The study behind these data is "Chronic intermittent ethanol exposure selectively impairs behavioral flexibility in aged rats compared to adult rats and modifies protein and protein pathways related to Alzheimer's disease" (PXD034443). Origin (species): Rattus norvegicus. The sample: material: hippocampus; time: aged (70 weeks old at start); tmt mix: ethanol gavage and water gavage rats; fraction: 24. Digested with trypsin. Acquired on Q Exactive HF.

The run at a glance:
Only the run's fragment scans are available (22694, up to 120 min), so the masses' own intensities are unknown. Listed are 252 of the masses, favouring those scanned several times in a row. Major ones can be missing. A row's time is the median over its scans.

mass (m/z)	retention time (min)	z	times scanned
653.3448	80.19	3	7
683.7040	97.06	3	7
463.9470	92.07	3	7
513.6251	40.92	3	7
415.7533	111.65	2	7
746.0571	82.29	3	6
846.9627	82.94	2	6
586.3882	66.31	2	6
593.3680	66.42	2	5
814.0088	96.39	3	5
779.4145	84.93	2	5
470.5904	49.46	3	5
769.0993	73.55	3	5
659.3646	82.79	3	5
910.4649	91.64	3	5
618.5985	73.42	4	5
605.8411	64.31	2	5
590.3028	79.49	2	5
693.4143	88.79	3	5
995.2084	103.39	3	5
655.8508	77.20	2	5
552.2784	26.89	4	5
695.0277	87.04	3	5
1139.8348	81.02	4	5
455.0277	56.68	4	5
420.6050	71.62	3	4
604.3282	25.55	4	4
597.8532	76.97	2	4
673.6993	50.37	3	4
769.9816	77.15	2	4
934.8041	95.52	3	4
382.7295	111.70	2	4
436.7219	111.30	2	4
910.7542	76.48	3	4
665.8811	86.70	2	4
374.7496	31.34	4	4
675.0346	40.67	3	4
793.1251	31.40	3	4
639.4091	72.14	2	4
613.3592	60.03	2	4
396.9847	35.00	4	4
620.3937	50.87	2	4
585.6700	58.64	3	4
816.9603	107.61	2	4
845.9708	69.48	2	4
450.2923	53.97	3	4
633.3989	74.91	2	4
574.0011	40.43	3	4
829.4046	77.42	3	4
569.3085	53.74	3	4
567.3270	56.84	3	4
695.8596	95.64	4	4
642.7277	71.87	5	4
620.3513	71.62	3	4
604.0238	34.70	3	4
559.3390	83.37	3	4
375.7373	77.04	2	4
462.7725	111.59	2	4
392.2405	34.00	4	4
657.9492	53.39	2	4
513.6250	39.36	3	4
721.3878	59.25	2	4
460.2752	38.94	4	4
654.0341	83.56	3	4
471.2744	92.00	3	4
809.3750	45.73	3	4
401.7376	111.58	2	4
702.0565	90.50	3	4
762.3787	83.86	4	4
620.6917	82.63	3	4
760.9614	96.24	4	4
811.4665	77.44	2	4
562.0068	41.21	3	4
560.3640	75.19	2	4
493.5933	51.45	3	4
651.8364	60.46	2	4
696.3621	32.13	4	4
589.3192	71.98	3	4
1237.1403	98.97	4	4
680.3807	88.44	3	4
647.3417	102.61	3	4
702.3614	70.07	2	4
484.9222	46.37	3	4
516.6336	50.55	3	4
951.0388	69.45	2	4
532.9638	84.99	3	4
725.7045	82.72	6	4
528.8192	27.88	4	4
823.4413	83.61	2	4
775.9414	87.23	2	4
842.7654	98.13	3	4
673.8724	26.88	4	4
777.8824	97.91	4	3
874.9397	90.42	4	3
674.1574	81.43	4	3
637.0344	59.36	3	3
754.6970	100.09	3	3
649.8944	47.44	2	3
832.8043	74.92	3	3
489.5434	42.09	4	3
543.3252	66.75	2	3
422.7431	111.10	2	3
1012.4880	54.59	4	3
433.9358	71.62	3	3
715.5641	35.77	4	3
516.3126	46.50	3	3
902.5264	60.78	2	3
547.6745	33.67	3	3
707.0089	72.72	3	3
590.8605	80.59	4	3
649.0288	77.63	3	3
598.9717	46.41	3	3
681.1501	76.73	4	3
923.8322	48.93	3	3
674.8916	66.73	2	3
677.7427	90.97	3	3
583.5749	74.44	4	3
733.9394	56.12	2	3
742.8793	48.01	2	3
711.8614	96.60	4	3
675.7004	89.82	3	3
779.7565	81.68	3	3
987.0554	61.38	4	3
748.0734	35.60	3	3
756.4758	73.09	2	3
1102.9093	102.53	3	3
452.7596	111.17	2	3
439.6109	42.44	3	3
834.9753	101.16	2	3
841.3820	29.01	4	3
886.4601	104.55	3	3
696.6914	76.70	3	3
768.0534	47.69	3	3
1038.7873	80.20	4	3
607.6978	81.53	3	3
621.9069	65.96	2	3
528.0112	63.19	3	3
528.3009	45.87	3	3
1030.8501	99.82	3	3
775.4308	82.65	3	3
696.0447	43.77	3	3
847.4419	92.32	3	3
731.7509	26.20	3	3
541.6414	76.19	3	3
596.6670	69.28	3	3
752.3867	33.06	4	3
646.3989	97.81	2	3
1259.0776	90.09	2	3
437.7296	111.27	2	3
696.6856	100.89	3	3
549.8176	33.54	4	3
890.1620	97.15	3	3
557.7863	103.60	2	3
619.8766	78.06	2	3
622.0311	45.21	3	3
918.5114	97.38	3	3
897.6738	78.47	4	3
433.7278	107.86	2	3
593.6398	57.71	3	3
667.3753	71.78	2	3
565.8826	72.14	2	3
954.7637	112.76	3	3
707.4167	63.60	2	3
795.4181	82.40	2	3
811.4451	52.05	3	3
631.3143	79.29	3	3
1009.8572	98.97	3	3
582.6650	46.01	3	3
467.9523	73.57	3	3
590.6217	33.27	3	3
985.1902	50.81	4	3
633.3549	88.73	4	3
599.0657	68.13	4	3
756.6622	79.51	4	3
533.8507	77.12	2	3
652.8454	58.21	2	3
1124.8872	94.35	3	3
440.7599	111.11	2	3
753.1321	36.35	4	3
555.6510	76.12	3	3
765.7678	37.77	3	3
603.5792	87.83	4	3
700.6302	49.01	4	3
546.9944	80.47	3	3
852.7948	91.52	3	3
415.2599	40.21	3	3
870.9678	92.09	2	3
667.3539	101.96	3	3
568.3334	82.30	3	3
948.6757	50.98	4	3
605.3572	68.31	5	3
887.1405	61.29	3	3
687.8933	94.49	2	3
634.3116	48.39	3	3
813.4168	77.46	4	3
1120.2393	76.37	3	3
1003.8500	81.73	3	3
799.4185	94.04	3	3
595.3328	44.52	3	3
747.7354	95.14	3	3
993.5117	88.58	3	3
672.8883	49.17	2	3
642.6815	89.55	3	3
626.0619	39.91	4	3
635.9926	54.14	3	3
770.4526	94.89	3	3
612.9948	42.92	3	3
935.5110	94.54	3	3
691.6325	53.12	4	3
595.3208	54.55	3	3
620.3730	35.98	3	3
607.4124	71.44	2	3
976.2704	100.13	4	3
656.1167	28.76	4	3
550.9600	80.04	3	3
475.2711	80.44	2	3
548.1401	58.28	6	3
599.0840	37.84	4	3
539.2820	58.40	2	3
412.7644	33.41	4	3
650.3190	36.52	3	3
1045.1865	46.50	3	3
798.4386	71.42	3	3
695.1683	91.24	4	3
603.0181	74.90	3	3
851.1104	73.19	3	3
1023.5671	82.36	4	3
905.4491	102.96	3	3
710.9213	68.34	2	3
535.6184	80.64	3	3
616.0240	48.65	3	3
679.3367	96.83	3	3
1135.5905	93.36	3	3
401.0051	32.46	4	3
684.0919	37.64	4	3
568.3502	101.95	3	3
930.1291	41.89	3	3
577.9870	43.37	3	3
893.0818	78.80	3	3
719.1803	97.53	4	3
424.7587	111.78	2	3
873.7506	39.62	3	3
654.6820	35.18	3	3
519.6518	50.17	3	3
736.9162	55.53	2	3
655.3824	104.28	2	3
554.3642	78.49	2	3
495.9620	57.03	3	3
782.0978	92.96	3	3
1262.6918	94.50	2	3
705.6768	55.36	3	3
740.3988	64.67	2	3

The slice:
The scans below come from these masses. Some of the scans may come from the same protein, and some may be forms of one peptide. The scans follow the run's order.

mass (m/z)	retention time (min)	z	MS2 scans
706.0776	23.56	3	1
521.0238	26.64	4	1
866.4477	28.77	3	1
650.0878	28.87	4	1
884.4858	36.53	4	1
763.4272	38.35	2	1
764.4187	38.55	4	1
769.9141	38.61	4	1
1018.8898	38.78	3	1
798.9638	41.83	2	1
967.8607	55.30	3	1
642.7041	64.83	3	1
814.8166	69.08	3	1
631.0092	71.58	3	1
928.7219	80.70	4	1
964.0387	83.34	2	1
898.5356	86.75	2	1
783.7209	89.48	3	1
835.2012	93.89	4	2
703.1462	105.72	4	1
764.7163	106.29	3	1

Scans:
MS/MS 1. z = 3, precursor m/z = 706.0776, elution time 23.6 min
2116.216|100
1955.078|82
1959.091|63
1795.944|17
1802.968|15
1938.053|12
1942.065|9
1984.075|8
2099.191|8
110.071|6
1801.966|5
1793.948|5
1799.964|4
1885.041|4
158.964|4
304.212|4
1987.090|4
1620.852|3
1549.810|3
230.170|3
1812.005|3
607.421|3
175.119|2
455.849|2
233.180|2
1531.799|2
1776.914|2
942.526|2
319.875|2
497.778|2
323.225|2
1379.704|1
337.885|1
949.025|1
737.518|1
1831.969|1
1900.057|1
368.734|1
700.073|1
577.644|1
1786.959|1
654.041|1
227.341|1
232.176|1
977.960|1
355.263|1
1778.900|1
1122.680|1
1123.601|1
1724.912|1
Best hit: [TMTpro]-K[TMTpro]QQEEEEK[TMTpro]R
Chance of being right: 90%
Alternatives: none close
Source protein: MAP7 domain-containing protein 2 (Map7d2, D4A4L4)
Identified fragments: 175.119 -> y1, 304.212 -> y2++, 368.734 -> y3++, 497.778 -> y5++, 607.421 -> y2, 700.073 -> prec-H2O+++, 737.518 -> b1, 1122.680 -> b4, 1123.601 -> y6, 1379.704 -> y8, 2116.216 -> prec

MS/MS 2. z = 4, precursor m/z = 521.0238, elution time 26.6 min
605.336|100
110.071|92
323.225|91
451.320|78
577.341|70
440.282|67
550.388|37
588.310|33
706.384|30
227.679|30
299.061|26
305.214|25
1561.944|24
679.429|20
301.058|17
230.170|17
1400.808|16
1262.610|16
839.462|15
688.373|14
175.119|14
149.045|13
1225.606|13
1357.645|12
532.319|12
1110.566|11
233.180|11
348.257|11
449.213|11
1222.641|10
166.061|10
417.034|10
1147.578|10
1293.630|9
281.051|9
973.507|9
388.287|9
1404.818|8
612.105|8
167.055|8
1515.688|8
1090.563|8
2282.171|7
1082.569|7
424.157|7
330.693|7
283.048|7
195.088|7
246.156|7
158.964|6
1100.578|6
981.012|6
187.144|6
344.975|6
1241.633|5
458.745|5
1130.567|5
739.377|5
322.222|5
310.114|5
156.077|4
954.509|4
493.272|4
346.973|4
Best hit: unidentified

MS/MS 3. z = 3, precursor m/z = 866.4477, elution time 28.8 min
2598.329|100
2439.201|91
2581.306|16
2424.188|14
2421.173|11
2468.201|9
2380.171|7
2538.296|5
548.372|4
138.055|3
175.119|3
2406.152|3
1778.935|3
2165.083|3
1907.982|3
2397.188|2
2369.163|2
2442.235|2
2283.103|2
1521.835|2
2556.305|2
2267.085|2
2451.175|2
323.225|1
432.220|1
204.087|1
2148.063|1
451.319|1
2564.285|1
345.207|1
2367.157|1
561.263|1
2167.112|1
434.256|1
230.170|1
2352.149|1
Best hit: [TMTpro]-EQEEQERLEK[TMTpro]EEQER
Chance of being right: 90%
Alternatives: none close
Source protein: MAP7 domain-containing protein 2 (Map7d2, D4A4L4)
Identified fragments: 175.119 -> y1, 432.220 -> y3, 434.256 -> b1, 561.263 -> y4, 2406.152 -> b14-NH3

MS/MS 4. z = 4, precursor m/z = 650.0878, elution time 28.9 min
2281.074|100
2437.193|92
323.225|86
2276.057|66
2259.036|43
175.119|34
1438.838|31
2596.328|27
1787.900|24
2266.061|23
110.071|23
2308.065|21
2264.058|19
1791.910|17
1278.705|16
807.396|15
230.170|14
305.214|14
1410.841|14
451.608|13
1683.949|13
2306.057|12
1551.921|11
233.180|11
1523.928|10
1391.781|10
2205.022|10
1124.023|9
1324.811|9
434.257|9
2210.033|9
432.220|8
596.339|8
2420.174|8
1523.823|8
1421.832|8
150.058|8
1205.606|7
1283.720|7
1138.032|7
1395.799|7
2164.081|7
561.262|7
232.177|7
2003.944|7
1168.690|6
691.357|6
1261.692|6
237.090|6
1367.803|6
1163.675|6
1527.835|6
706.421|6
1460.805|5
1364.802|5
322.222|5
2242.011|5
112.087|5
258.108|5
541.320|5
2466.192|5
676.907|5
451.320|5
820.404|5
Same neutral mass as scan 3, in a different charge state and at about the same time. Recurring here: that scan's b1, y1, y3 and y4.
Best hit: [TMTpro]-EQEEQERLEK[TMTpro]EEQER
Chance of being right: 90%
Alternatives: none close
Source protein: MAP7 domain-containing protein 2 (Map7d2, D4A4L4)
Identified fragments: 112.087 -> imm R-NH3, 175.119 -> y1, 305.214 -> cleaved tag, 432.220 -> y3, 434.257 -> b1, 561.262 -> y4, 691.357 -> b3, 820.404 -> b4, 2164.081 -> y14

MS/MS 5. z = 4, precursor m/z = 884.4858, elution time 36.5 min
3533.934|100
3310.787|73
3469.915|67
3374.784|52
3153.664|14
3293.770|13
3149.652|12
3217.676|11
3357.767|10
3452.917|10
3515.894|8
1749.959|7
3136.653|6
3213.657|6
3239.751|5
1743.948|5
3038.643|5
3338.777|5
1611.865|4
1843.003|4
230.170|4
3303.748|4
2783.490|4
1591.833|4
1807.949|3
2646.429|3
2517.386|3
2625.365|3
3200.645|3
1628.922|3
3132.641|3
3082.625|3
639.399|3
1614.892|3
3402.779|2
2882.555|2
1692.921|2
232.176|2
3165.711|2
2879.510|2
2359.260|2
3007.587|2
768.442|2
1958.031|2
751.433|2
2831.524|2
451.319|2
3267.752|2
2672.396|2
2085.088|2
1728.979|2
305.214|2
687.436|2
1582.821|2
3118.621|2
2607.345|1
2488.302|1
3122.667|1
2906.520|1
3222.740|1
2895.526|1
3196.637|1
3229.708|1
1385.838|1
Best hit: [TMTpro]-TM[Oxidation]VVHEK[TMTpro]QDDLGK[TMTpro]GGNEESTK[TMTpro]
Chance of being right: 90%
Alternatives: none close
Source protein: Superoxide dismutase [Cu-Zn] (Sod1, P07632)
Identified fragments: 305.214 -> cleaved tag, 451.319 -> y1, 639.399 -> y3, 687.436 -> b4-CH4SO, 751.433 -> b4, 768.442 -> y4, 1385.838 -> b7-CH4SO, 1614.892 -> y10, 1628.922 -> b9-CH4SO, 1692.921 -> b9, 1743.948 -> b10-CH4SO, 1807.949 -> b10, 1843.003 -> y12, 1958.031 -> y13, 2879.510 -> b18-NH3

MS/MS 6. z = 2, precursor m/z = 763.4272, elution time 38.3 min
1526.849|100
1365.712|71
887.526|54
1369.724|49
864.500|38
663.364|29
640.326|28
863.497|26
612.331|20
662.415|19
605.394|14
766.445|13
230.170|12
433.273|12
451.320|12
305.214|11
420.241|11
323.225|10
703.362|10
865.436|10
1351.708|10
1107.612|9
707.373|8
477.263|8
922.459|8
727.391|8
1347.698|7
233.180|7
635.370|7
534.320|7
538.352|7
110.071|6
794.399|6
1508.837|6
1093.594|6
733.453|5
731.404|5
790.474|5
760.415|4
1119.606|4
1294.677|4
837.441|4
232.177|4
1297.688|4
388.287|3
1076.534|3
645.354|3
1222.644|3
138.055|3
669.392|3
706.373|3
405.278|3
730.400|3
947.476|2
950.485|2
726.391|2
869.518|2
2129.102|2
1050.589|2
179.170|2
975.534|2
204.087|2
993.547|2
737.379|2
Best hit: [TMTpro]-QTEPPMSK[TMTpro]
Chance of being right: 99%
Alternatives: none close
Source protein: MAP7 domain-containing protein 2 (Map7d2, D4A4L4)
Identified fragments: 305.214 -> cleaved tag, 405.278 -> a1, 433.273 -> b1, 451.320 -> y1, 534.320 -> b2, 538.352 -> y2, 635.370 -> a3, 645.354 -> b3-H2O, 663.364 -> b3, 669.392 -> y3, 760.415 -> b4, 766.445 -> y4, 863.497 -> y5, 1093.594 -> y7

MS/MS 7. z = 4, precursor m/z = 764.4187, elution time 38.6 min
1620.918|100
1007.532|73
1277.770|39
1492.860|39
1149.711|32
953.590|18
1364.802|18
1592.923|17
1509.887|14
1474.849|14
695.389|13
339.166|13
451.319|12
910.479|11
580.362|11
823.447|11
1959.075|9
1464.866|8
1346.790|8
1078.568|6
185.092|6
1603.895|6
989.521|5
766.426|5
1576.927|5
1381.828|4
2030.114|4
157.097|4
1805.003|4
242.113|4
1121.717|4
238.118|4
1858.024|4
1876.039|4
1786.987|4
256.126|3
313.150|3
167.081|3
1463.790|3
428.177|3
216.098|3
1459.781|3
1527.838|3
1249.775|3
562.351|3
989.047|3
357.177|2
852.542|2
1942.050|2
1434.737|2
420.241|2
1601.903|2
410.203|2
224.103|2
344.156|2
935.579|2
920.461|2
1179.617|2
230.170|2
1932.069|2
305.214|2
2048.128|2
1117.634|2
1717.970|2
Best hit: [TMTpro]-DK[TMTpro]TPVQSQQPSATAPSGADEK[TMTpro]
Chance of being right: 99%
Alternatives: none close
Source protein: 26S proteasome non-ATPase regulatory subunit 2 (Psmd2, Q4FZT9)
Identified fragments: 157.097 -> internal PS-CO, 167.081 -> internal PS-H2O, 185.092 -> internal PS, 216.098 -> internal QS, 224.103 -> internal PSG-H2O, 238.118 -> internal PSA-H2O, 242.113 -> internal PSG, 256.126 -> internal PSA, 305.214 -> cleaved tag, 313.150 -> internal QPS, 344.156 -> internal QSQ, 357.177 -> internal PSAT, 420.241 -> b1, 428.177 -> internal PSGAD, 451.319 -> y1, 562.351 -> y2-H2O, 580.362 -> y2, 695.389 -> y3, 766.426 -> y4, 823.447 -> y5, 852.542 -> b2, 910.479 -> y6, 935.579 -> b3-H2O, 953.590 -> b3, 989.047 -> b13++, 989.521 -> y7-H2O, 1007.532 -> y7, 1078.568 -> y8, 1121.717 -> a5, 1149.711 -> b5, 1179.617 -> y9, 1249.775 -> a6, 1277.770 -> b6, 1346.790 -> b7-H2O, 1364.802 -> b7, 1434.737 -> y12, 1464.866 -> a8, 1474.849 -> b8-H2O, 1492.860 -> b8, 1527.838 -> prec++, 1592.923 -> a9, 1603.895 -> b9-NH3, 1620.918 -> b9, 1717.970 -> b10, 1786.987 -> b11-H2O, 1805.003 -> b11, 1858.024 -> b12-H2O, 1876.039 -> b12, 1959.075 -> b13-H2O, 2030.114 -> b14-H2O, 2048.128 -> b14

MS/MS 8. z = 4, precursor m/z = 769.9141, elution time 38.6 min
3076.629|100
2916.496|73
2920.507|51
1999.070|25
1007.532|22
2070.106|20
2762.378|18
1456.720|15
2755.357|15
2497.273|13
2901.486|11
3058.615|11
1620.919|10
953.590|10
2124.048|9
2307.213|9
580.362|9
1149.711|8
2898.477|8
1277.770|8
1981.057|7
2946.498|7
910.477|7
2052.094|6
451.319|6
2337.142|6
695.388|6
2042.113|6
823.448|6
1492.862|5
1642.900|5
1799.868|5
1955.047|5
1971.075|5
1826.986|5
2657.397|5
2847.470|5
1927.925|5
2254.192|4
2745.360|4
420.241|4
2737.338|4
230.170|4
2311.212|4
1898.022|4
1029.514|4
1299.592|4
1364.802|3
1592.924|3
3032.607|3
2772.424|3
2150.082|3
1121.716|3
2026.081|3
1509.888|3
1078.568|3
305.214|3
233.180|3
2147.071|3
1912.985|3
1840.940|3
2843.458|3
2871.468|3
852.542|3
Best hit: no peptide assigned

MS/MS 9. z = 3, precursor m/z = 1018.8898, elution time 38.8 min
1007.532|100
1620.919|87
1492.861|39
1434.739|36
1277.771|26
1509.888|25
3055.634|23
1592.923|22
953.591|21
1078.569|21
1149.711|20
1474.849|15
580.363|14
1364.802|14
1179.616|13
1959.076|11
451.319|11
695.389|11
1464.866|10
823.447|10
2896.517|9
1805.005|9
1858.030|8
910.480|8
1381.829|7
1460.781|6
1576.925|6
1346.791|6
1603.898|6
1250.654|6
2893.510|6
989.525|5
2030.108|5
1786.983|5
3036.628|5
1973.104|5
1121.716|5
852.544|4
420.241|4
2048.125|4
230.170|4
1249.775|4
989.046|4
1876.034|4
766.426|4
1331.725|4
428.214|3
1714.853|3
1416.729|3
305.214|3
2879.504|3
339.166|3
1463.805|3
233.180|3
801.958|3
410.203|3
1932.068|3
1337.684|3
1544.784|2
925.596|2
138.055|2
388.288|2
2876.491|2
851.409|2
Same neutral mass as scan 7, at another charge and at about the same time. The peaks in common include that scan's y3, y4, y5, y6, y7, y8, y9 and y12.
Best hit: [TMTpro]-DK[TMTpro]TPVQSQQPSATAPSGADEK[TMTpro]
Chance of being right: 99%
Alternatives: none close
Source protein: 26S proteasome non-ATPase regulatory subunit 2 (Psmd2, Q4FZT9)
Identified fragments: 305.214 -> cleaved tag, 420.241 -> b1, 428.214 -> internal PSATA, 451.319 -> y1, 580.363 -> y2, 695.389 -> y3, 766.426 -> y4, 801.958 -> b9-H2O++, 823.447 -> y5, 852.544 -> b2, 910.480 -> y6, 925.596 -> a3, 953.591 -> b3, 989.046 -> b13++, 989.525 -> y7-H2O, 1007.532 -> y7, 1078.569 -> y8, 1121.716 -> a5, 1149.711 -> b5, 1179.616 -> y9, 1249.775 -> a6, 1250.654 -> y10, 1277.771 -> b6, 1337.684 -> y11, 1346.791 -> b7-H2O, 1364.802 -> b7, 1416.729 -> y12-H2O, 1434.739 -> y12, 1464.866 -> a8, 1474.849 -> b8-H2O, 1492.861 -> b8, 1544.784 -> y13-H2O, 1592.923 -> a9, 1603.898 -> b9-NH3, 1620.919 -> b9, 1786.983 -> b11-H2O, 1805.005 -> b11, 1858.030 -> b12-H2O, 1876.034 -> b12, 1959.076 -> b13-H2O, 2030.108 -> b14-H2O, 2048.125 -> b14

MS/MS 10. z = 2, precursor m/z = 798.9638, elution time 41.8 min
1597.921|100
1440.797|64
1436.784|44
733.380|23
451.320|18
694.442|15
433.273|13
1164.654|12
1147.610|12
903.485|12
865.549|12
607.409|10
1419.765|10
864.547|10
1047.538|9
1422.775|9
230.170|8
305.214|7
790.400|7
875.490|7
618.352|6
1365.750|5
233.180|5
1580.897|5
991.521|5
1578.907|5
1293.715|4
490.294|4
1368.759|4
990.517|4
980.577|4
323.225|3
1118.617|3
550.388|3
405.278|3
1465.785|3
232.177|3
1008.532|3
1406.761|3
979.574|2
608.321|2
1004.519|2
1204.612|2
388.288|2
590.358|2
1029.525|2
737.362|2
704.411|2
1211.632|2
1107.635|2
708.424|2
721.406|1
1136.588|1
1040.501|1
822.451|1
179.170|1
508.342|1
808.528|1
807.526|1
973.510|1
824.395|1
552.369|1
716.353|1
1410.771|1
Best hit: [TMTpro]-QGQDGLSGVK[TMTpro]
Chance of being right: 99%
Alternatives: none close
Source protein: Endoplasmic reticulum resident protein 29 (Erp29, P52555)
Identified fragments: 305.214 -> cleaved tag, 405.278 -> a1, 433.273 -> b1, 451.320 -> y1, 490.294 -> b2, 550.388 -> y2, 590.358 -> a3, 607.409 -> y3, 618.352 -> b3, 694.442 -> y4, 716.353 -> b4-NH3, 733.380 -> b4, 790.400 -> b5, 807.526 -> y5, 808.528 -> y5 iso1, 864.547 -> y6, 875.490 -> a6, 903.485 -> b6, 979.574 -> y7, 990.517 -> b7, 1029.525 -> b8-H2O, 1047.538 -> b8, 1107.635 -> y8, 1164.654 -> y9

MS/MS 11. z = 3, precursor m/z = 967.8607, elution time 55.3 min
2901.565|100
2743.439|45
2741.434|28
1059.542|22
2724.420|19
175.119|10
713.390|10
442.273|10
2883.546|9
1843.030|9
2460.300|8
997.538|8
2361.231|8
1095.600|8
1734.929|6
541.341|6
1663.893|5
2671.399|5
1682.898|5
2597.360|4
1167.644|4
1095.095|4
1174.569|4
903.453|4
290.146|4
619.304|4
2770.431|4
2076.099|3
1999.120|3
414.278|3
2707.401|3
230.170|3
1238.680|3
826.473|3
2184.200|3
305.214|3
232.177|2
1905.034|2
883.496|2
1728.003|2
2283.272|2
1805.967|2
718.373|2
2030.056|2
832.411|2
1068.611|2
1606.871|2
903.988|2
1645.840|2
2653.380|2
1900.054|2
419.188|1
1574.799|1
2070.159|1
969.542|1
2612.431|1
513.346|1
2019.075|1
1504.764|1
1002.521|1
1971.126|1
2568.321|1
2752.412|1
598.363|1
Best hit: [TMTpro]-HVGDLGNVAAGK[TMTpro]DGVANVSIEDR
Chance of being right: 99%
Alternatives: none close
Source protein: Superoxide dismutase [Cu-Zn] (Sod1, P07632)
Identified fragments: 175.119 -> y1, 290.146 -> y2, 305.214 -> cleaved tag, 414.278 -> a1, 419.188 -> y3, 442.273 -> b1, 513.346 -> a2, 541.341 -> b2, 598.363 -> b3, 619.304 -> y5, 713.390 -> b4, 718.373 -> y6, 826.473 -> b5, 832.411 -> y7, 883.496 -> b6, 903.453 -> y8, 969.542 -> a7, 997.538 -> b7, 1002.521 -> y9, 1059.542 -> y10, 1095.095 -> y19++, 1095.600 -> y19++ iso1, 1167.644 -> b9, 1174.569 -> y11, 1238.680 -> b10, 1606.871 -> y12, 1663.893 -> y13, 1728.003 -> b12, 1734.929 -> y14, 1805.967 -> y15, 1843.030 -> b13, 1900.054 -> b14, 1905.034 -> y16, 1971.126 -> a15, 1999.120 -> b15, 2019.075 -> y17, 2070.159 -> b16, 2076.099 -> y18, 2184.200 -> b17, 2283.272 -> b18, 2361.231 -> y21, 2460.300 -> y22, 2612.431 -> b21, 2901.565 -> prec

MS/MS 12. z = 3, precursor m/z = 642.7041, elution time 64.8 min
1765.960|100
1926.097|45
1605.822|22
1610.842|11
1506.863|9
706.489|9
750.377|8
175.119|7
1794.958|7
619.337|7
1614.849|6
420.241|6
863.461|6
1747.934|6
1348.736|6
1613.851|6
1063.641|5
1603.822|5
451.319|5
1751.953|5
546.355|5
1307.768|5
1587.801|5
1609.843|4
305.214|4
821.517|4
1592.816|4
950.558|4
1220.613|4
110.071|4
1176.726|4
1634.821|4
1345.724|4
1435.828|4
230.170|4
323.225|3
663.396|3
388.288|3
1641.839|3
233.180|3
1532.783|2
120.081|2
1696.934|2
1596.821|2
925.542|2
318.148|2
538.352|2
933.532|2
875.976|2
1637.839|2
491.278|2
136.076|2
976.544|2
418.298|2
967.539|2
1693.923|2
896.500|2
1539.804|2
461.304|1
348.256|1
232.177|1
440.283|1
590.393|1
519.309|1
Best hit: [TMTpro]-DAQMLIEDVK[TMTpro]R
Chance of being right: 99%
Alternatives: none close
Source protein: SPT6 homolog, histone chaperone and transcription elongation factor (Supt6h, F1LR36)
Identified fragments: 175.119 -> y1, 305.214 -> cleaved tag, 420.241 -> b1, 491.278 -> b2, 590.393 -> y2-NH3, 619.337 -> b3, 706.489 -> y3, 750.377 -> b4, 821.517 -> y4, 863.461 -> b5, 933.532 -> y5-NH3, 950.558 -> y5, 976.544 -> b6, 1063.641 -> y6, 1176.726 -> y7, 1220.613 -> b8, 1307.768 -> y8, 1435.828 -> y9, 1506.863 -> y10, 1926.097 -> prec

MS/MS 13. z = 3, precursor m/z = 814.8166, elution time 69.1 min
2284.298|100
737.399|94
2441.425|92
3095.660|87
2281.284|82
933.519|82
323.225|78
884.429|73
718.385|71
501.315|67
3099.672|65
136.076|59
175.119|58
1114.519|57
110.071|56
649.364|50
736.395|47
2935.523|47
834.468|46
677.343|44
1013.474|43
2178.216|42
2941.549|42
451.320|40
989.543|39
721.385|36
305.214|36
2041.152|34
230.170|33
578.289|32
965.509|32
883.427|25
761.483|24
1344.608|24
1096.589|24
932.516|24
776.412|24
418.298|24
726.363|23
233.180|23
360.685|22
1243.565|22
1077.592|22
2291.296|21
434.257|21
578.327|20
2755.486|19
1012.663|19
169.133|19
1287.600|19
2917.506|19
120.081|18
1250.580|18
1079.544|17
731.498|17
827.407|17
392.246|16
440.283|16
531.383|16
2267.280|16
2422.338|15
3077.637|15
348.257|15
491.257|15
Best hit: [TMTpro]-ILLSHFNWDK[TMTpro]EK[TMTpro]
Chance of being right: 90%
Alternatives: none close
Source protein: RBR-type E3 ubiquitin transferase (Arih1, A0A8I5ZSJ6)
Identified fragments: 110.071 -> imm H, 120.081 -> imm F, 305.214 -> cleaved tag, 418.298 -> b1, 451.320 -> y1, 531.383 -> b2, 731.498 -> b4, 1012.663 -> y3
Likely co-fragmented peptide: [TMTpro]-SWASPVYTETEGTFSSTQR (3+), giving 175.119 -> y1, 491.257 -> y4, 578.289 -> y5, 578.327 -> b2, 649.364 -> b3, 736.395 -> b4, 883.427 -> y8, 932.516 -> b6

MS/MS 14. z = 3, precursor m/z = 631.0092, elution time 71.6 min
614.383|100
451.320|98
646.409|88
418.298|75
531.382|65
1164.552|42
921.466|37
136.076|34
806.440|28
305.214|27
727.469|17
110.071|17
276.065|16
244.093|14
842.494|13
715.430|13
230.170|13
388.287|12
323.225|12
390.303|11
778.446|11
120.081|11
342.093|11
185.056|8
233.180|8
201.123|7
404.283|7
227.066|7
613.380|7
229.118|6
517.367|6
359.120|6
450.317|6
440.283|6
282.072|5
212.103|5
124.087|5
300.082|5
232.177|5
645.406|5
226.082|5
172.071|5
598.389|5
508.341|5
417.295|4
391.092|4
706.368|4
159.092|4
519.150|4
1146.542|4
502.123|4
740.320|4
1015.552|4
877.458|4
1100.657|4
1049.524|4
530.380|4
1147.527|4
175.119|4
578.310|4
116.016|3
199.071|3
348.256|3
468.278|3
Best hit: [TMTpro]-LLDC[Carbamidomethyl]DQDLYK[TMTpro]
Chance of being right: 99%
Alternatives: none close
Source protein: G protein-coupled receptor kinase 3 (Grk3, P26819)
Identified fragments: 136.076 -> imm Y, 201.123 -> internal LD-CO, 229.118 -> internal LD, 244.093 -> internal DQ, 276.065 -> internal DC[Carbamidomethyl], 305.214 -> cleaved tag, 359.120 -> internal DQD, 390.303 -> a1, 391.092 -> internal DC[Carbamidomethyl]D, 418.298 -> b1, 451.320 -> y1, 519.150 -> internal DC[Carbamidomethyl]DQ, 531.382 -> b2, 614.383 -> y2, 646.409 -> b3, 727.469 -> y3, 778.446 -> a4, 806.440 -> b4, 842.494 -> y4, 921.466 -> b5, 1049.524 -> b6, 1146.542 -> b7-H2O, 1147.527 -> b7-NH3, 1164.552 -> b7

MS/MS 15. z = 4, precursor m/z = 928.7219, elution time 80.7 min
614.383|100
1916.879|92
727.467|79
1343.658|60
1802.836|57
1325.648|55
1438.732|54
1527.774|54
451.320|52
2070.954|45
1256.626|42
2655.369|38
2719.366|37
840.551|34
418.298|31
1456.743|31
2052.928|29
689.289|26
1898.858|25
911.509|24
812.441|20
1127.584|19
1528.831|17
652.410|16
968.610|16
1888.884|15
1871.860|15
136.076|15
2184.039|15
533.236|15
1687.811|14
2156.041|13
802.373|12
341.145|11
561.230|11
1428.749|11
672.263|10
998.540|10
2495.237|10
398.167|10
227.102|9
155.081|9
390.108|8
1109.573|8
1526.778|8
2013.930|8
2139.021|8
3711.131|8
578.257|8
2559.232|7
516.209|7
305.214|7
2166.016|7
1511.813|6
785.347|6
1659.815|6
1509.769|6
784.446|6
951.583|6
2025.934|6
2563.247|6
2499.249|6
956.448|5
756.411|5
Best hit: [TMTpro]-LPHC[Carbamidomethyl]VSEESLAC[Carbamidomethyl]DNPGLPENGYQILYK[TMTpro]
Chance of being right: 99%
Alternatives: none close
Source protein: Seizure 6-like protein (Sez6l, D4AD89)
Identified fragments: 136.076 -> imm Y, 155.081 -> internal PG, 227.102 -> internal PE, 305.214 -> cleaved tag, 341.145 -> internal PEN, 390.108 -> internal C[Carbamidomethyl]DN, 398.167 -> internal PENG, 418.298 -> b1, 451.320 -> y1, 561.230 -> internal PENGY, 614.383 -> y2, 652.410 -> b3, 689.289 -> internal PENGYQ, 727.467 -> y3, 756.411 -> y10-NH3++, 784.446 -> a4, 812.441 -> b4, 840.551 -> y4, 911.509 -> b5, 951.583 -> y5-NH3, 968.610 -> y5, 998.540 -> b6, 1109.573 -> b7-H2O, 1127.584 -> b7, 1256.626 -> b8, 1325.648 -> b9-H2O, 1343.658 -> b9, 1428.749 -> a10, 1438.732 -> b10-H2O, 1456.743 -> b10, 1509.769 -> b11-H2O, 1511.813 -> y10-NH3, 1527.774 -> b11, 1528.831 -> y10, 1659.815 -> a12, 1687.811 -> b12, 1802.836 -> b13, 1888.884 -> a14, 1898.858 -> b14-H2O, 1916.879 -> b14, 2013.930 -> b15, 2052.928 -> b16-H2O, 2070.954 -> b16, 2156.041 -> a17, 2166.016 -> b17-H2O, 2184.039 -> b17

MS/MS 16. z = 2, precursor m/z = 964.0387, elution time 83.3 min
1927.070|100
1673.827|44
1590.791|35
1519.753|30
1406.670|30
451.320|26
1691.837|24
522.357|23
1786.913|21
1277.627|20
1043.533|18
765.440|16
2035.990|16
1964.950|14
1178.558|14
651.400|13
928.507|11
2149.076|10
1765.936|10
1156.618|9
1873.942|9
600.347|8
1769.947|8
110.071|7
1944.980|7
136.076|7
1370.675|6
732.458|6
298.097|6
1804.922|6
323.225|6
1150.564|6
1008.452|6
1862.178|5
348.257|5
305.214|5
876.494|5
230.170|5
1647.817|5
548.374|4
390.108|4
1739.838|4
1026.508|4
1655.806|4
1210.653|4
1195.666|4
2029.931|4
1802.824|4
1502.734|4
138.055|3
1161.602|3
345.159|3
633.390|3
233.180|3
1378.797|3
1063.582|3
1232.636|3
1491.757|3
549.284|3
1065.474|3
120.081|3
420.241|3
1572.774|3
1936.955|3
Best hit: [TMTpro]-DEPDTSLVALMK[TMTpro]
Chance of being right: 90%
Alternatives: none close
Source protein: Activator of 90 kDa heat shock protein ATPase homolog 1 (Ahsa1, M0R811)
Identified fragments: 305.214 -> cleaved tag, 420.241 -> b1, 451.320 -> y1, 549.284 -> b2, 1161.602 -> b8, 1232.636 -> b9, 1378.797 -> y10, 1927.070 -> prec

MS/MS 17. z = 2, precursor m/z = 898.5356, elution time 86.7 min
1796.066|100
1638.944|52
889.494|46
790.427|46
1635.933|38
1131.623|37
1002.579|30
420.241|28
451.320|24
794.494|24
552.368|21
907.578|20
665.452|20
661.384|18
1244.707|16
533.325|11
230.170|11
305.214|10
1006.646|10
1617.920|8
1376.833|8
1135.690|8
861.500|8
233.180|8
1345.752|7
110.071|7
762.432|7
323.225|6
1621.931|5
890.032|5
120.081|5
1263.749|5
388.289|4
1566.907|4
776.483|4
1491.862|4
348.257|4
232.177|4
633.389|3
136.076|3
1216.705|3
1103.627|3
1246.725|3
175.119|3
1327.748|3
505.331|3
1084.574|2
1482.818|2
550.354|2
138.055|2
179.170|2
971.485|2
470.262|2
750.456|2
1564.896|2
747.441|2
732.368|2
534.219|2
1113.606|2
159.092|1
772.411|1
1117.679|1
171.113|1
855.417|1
Best hit: [TMTpro]-DLQEVIELTK[TMTpro]
Chance of being right: 99%
Alternatives: none close
Source protein: Survival of motor neuron-related-splicing factor 30 (Smndc1, Q4QQU6)
Identified fragments: 305.214 -> cleaved tag, 420.241 -> b1, 451.320 -> y1, 470.262 -> internal LQEV, 505.331 -> a2, 533.325 -> b2, 552.368 -> y2, 633.389 -> a3, 661.384 -> b3, 665.452 -> y3, 762.432 -> a4, 772.411 -> b4-H2O, 776.483 -> y4-H2O, 790.427 -> b4, 794.494 -> y4, 861.500 -> a5, 889.494 -> b5, 890.032 -> prec-NH3++, 907.578 -> y5, 1002.579 -> b6, 1006.646 -> y6, 1103.627 -> a7, 1113.606 -> b7-H2O, 1117.679 -> y7-H2O, 1131.623 -> b7, 1135.690 -> y7, 1216.705 -> a8, 1244.707 -> b8, 1246.725 -> y8-NH3, 1263.749 -> y8, 1327.748 -> b9-H2O, 1345.752 -> b9, 1376.833 -> y9, 1796.066 -> prec

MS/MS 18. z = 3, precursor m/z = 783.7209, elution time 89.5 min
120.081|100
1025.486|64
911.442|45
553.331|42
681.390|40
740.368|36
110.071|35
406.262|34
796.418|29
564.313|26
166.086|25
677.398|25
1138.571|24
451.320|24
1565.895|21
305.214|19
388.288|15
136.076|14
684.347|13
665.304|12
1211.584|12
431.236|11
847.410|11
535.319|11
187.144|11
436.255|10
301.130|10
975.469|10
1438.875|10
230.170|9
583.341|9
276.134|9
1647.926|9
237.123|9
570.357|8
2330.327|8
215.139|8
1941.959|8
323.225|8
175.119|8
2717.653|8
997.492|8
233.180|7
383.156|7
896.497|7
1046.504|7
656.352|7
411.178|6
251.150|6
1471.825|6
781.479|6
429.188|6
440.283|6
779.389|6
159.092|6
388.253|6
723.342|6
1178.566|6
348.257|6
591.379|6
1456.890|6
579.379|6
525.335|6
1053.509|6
Best hit: [TMTpro]-TFQDDNLGTFQLHYQAF
Chance of being right: 99%
Alternatives: none close
Source protein: Seizure 6-like protein (Sez6l, D4AD89)
Identified fragments: 110.071 -> imm H, 120.081 -> imm F, 136.076 -> imm Y, 166.086 -> y1, 237.123 -> y2, 251.150 -> internal LH, 276.134 -> internal FQ, 301.130 -> internal HY, 305.214 -> cleaved tag, 406.262 -> b1, 429.188 -> internal HYQ, 525.335 -> a2, 535.319 -> b2-H2O, 553.331 -> b2, 665.304 -> y5, 681.390 -> b3, 779.389 -> b4-NH3, 796.418 -> b4, 911.442 -> b5, 997.492 -> a6, 1025.486 -> b6, 1053.509 -> y8, 1138.571 -> b7, 1178.566 -> b8-NH3, 1211.584 -> y10

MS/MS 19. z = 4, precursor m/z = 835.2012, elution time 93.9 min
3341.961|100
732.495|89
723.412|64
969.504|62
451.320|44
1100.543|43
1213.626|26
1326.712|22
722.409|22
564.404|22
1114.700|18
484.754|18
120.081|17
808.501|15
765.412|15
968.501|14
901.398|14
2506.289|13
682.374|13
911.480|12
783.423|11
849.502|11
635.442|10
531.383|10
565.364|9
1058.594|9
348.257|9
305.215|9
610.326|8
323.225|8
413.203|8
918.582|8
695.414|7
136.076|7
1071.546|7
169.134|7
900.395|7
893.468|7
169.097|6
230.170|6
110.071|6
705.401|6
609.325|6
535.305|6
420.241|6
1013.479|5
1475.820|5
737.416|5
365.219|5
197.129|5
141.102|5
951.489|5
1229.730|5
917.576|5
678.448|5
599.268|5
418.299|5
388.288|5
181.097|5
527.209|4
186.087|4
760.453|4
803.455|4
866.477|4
Best hit: [TMTpro]-TEFTQGMILPTVN[Deamidated]GESVDPVGQPALK[TMTpro]
Chance of being right: 25%
Alternatives: none close
Source protein: Activator of 90 kDa heat shock protein ATPase homolog 1 (Ahsa1, M0R811), if the peptide is right
Identified fragments: 120.081 -> imm F, 305.215 -> cleaved tag, 413.203 -> internal PTVN[Deamidated], 451.320 -> y1, 535.305 -> b2, 564.404 -> y2, 599.268 -> internal PTVN[Deamidated]GE, 635.442 -> y3, 682.374 -> b3, 732.495 -> y4, 765.412 -> b4-H2O, 783.423 -> b4, 893.468 -> b5-H2O, 911.480 -> b5, 917.576 -> y6, 968.501 -> b6

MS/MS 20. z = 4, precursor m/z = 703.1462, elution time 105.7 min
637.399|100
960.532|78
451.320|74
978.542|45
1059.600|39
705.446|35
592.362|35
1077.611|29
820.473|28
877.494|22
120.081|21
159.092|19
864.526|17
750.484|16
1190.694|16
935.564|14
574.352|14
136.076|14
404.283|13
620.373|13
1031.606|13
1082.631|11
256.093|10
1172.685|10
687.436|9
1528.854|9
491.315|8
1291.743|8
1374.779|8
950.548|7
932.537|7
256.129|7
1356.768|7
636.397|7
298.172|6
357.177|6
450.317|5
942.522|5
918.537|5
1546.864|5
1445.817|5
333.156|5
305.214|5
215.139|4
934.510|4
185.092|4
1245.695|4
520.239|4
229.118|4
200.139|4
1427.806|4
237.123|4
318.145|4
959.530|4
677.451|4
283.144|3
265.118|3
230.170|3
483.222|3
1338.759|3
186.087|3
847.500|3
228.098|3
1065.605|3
Best hit: [TMTpro]-VSTIDGTVITTATYFANLWK[TMTpro]
Chance of being right: 99%
Alternatives: none close
Source protein: Claudin 10 (Predicted), isoform CRA_a (Cldn10, A6HUG9)
Identified fragments: 120.081 -> imm F, 136.076 -> imm Y, 159.092 -> imm W, 186.087 -> internal AN, 215.139 -> internal TI, 229.118 -> internal ID, 237.123 -> internal TY-CO, 265.118 -> internal TY, 305.214 -> cleaved tag, 333.156 -> internal FAN, 404.283 -> b1, 451.320 -> y1, 483.222 -> internal ATYF, 491.315 -> b2, 574.352 -> b3-H2O, 592.362 -> b3, 620.373 -> y2-NH3, 637.399 -> y2, 677.451 -> a4, 687.436 -> b4-H2O, 705.446 -> b4, 750.484 -> y3, 820.473 -> b5, 847.500 -> y4-NH3, 864.526 -> y4, 877.494 -> b6, 918.537 -> y5-NH3, 935.564 -> y5, 950.548 -> a7, 960.532 -> b7-H2O, 978.542 -> b7, 1059.600 -> b8-H2O, 1065.605 -> y6-NH3, 1077.611 -> b8, 1082.631 -> y6, 1172.685 -> b9-H2O, 1190.694 -> b9, 1245.695 -> y7, 1291.743 -> b10, 1374.779 -> b11-H2O, 1445.817 -> b12-H2O, 1546.864 -> b13-H2O

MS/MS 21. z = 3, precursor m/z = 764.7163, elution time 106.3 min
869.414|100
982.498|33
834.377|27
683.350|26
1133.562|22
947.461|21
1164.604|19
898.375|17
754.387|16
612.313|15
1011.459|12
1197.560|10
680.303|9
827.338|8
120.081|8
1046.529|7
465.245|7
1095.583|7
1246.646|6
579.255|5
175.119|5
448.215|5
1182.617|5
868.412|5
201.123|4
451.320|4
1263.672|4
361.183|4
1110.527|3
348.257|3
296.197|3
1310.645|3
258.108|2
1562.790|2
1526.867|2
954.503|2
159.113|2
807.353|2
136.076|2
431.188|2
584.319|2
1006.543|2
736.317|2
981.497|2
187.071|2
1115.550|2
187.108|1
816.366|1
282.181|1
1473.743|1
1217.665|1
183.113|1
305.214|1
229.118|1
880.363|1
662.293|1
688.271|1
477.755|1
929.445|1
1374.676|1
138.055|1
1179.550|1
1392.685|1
Best hit: [TMTpro]-C[Carbamidomethyl]FAADIISVLAM[Oxidation]TMSGER
Chance of being right: 99%
Alternatives: none close
Source protein: 26S proteasome non-ATPase regulatory subunit 2 (Psmd2, Q4FZT9)
Identified fragments: 120.081 -> imm F, 159.113 -> internal SV-CO, 175.119 -> y1, 183.113 -> internal IS-H2O, 187.071 -> internal AD, 187.108 -> internal SV, 201.123 -> internal IS, 229.118 -> internal DI, 258.108 -> internal AAD, 305.214 -> cleaved tag, 361.183 -> y3, 431.188 -> y4-NH3, 448.215 -> y4, 465.245 -> b1, 579.255 -> y5, 584.319 -> a2, 612.313 -> b2, 662.293 -> y6-H2O, 680.303 -> y6, 683.350 -> b3, 754.387 -> b4, 827.338 -> y7, 834.377 -> y8-CH4SO, 869.414 -> b5, 880.363 -> y8-H2O, 898.375 -> y8, 947.461 -> y9-CH4SO, 954.503 -> a6, 982.498 -> b6, 1011.459 -> y9, 1046.529 -> y10-CH4SO, 1095.583 -> b7, 1110.527 -> y10, 1133.562 -> y11-CH4SO, 1164.604 -> b8-H2O, 1179.550 -> y11-H2O, 1182.617 -> b8, 1197.560 -> y11, 1246.646 -> y12-CH4SO, 1263.672 -> b9-H2O, 1310.645 -> y12

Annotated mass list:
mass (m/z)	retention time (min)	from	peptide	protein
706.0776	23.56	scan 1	[TMTpro]-K[TMTpro]QQEEEEK[TMTpro]R	Map7d2
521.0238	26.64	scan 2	unlabelled	-
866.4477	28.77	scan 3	[TMTpro]-EQEEQERLEK[TMTpro]EEQER	Map7d2
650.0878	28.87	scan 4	[TMTpro]-EQEEQERLEK[TMTpro]EEQER	Map7d2
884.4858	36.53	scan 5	[TMTpro]-TM[Oxidation]VVHEK[TMTpro]QDDLGK[TMTpro]GGNEESTK[TMTpro]	Sod1
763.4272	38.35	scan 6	[TMTpro]-QTEPPMSK[TMTpro]	Map7d2
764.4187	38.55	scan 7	[TMTpro]-DK[TMTpro]TPVQSQQPSATAPSGADEK[TMTpro]	Psmd2
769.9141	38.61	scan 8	unlabelled	-
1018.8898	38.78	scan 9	[TMTpro]-DK[TMTpro]TPVQSQQPSATAPSGADEK[TMTpro]	Psmd2
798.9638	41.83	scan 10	[TMTpro]-QGQDGLSGVK[TMTpro]	Erp29
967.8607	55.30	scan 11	[TMTpro]-HVGDLGNVAAGK[TMTpro]DGVANVSIEDR	Sod1
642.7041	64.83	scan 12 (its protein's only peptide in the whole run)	[TMTpro]-DAQMLIEDVK[TMTpro]R	Supt6h (rests on one peptide)
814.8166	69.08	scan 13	[TMTpro]-ILLSHFNWDK[TMTpro]EK[TMTpro]	Arih1
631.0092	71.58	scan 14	[TMTpro]-LLDC[Carbamidomethyl]DQDLYK[TMTpro]	Grk3
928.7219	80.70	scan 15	[TMTpro]-LPHC[Carbamidomethyl]VSEESLAC[Carbamidomethyl]DNPGLPENGYQILYK[TMTpro]	Sez6l
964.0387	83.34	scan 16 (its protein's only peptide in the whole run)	[TMTpro]-DEPDTSLVALMK[TMTpro]	Ahsa1 (rests on one peptide)
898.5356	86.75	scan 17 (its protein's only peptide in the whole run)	[TMTpro]-DLQEVIELTK[TMTpro]	Smndc1 (rests on one peptide)
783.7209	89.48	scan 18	[TMTpro]-TFQDDNLGTFQLHYQAF	Sez6l
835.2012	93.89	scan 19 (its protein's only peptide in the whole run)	[TMTpro]-TEFTQGMILPTVN[Deamidated]GESVDPVGQPALK[TMTpro] (only a guess)	Ahsa1, if the peptide is right (rests on one peptide)
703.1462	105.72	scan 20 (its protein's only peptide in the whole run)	[TMTpro]-VSTIDGTVITTATYFANLWK[TMTpro]	Cldn10 (rests on one peptide)
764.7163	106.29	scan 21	[TMTpro]-C[Carbamidomethyl]FAADIISVLAM[Oxidation]TMSGER	Psmd2

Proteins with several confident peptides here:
- Scans 1, 3, 4 and 6: 3 peptides of MAP7 domain-containing protein 2 (Map7d2, D4A4L4). These scans cover residues 213-220, 449-463 and 488-496 of its 763 residues.
- Scans 5 and 11: 2 peptides of Superoxide dismutase [Cu-Zn] (Sod1, P07632). These scans cover residues 81-103 and 117-137 of its 154 residues.
- Scans 7, 9 and 21: 2 peptides of 26S proteasome non-ATPase regulatory subunit 2 (Psmd2, Q4FZT9). These scans cover residues 7-27 and 120-137 of its 908 residues.
- Scans 15 and 18: 2 peptides of Seizure 6-like protein (Sez6l, D4AD89). These scans cover residues 313-329 and 802-828 of its 964 residues.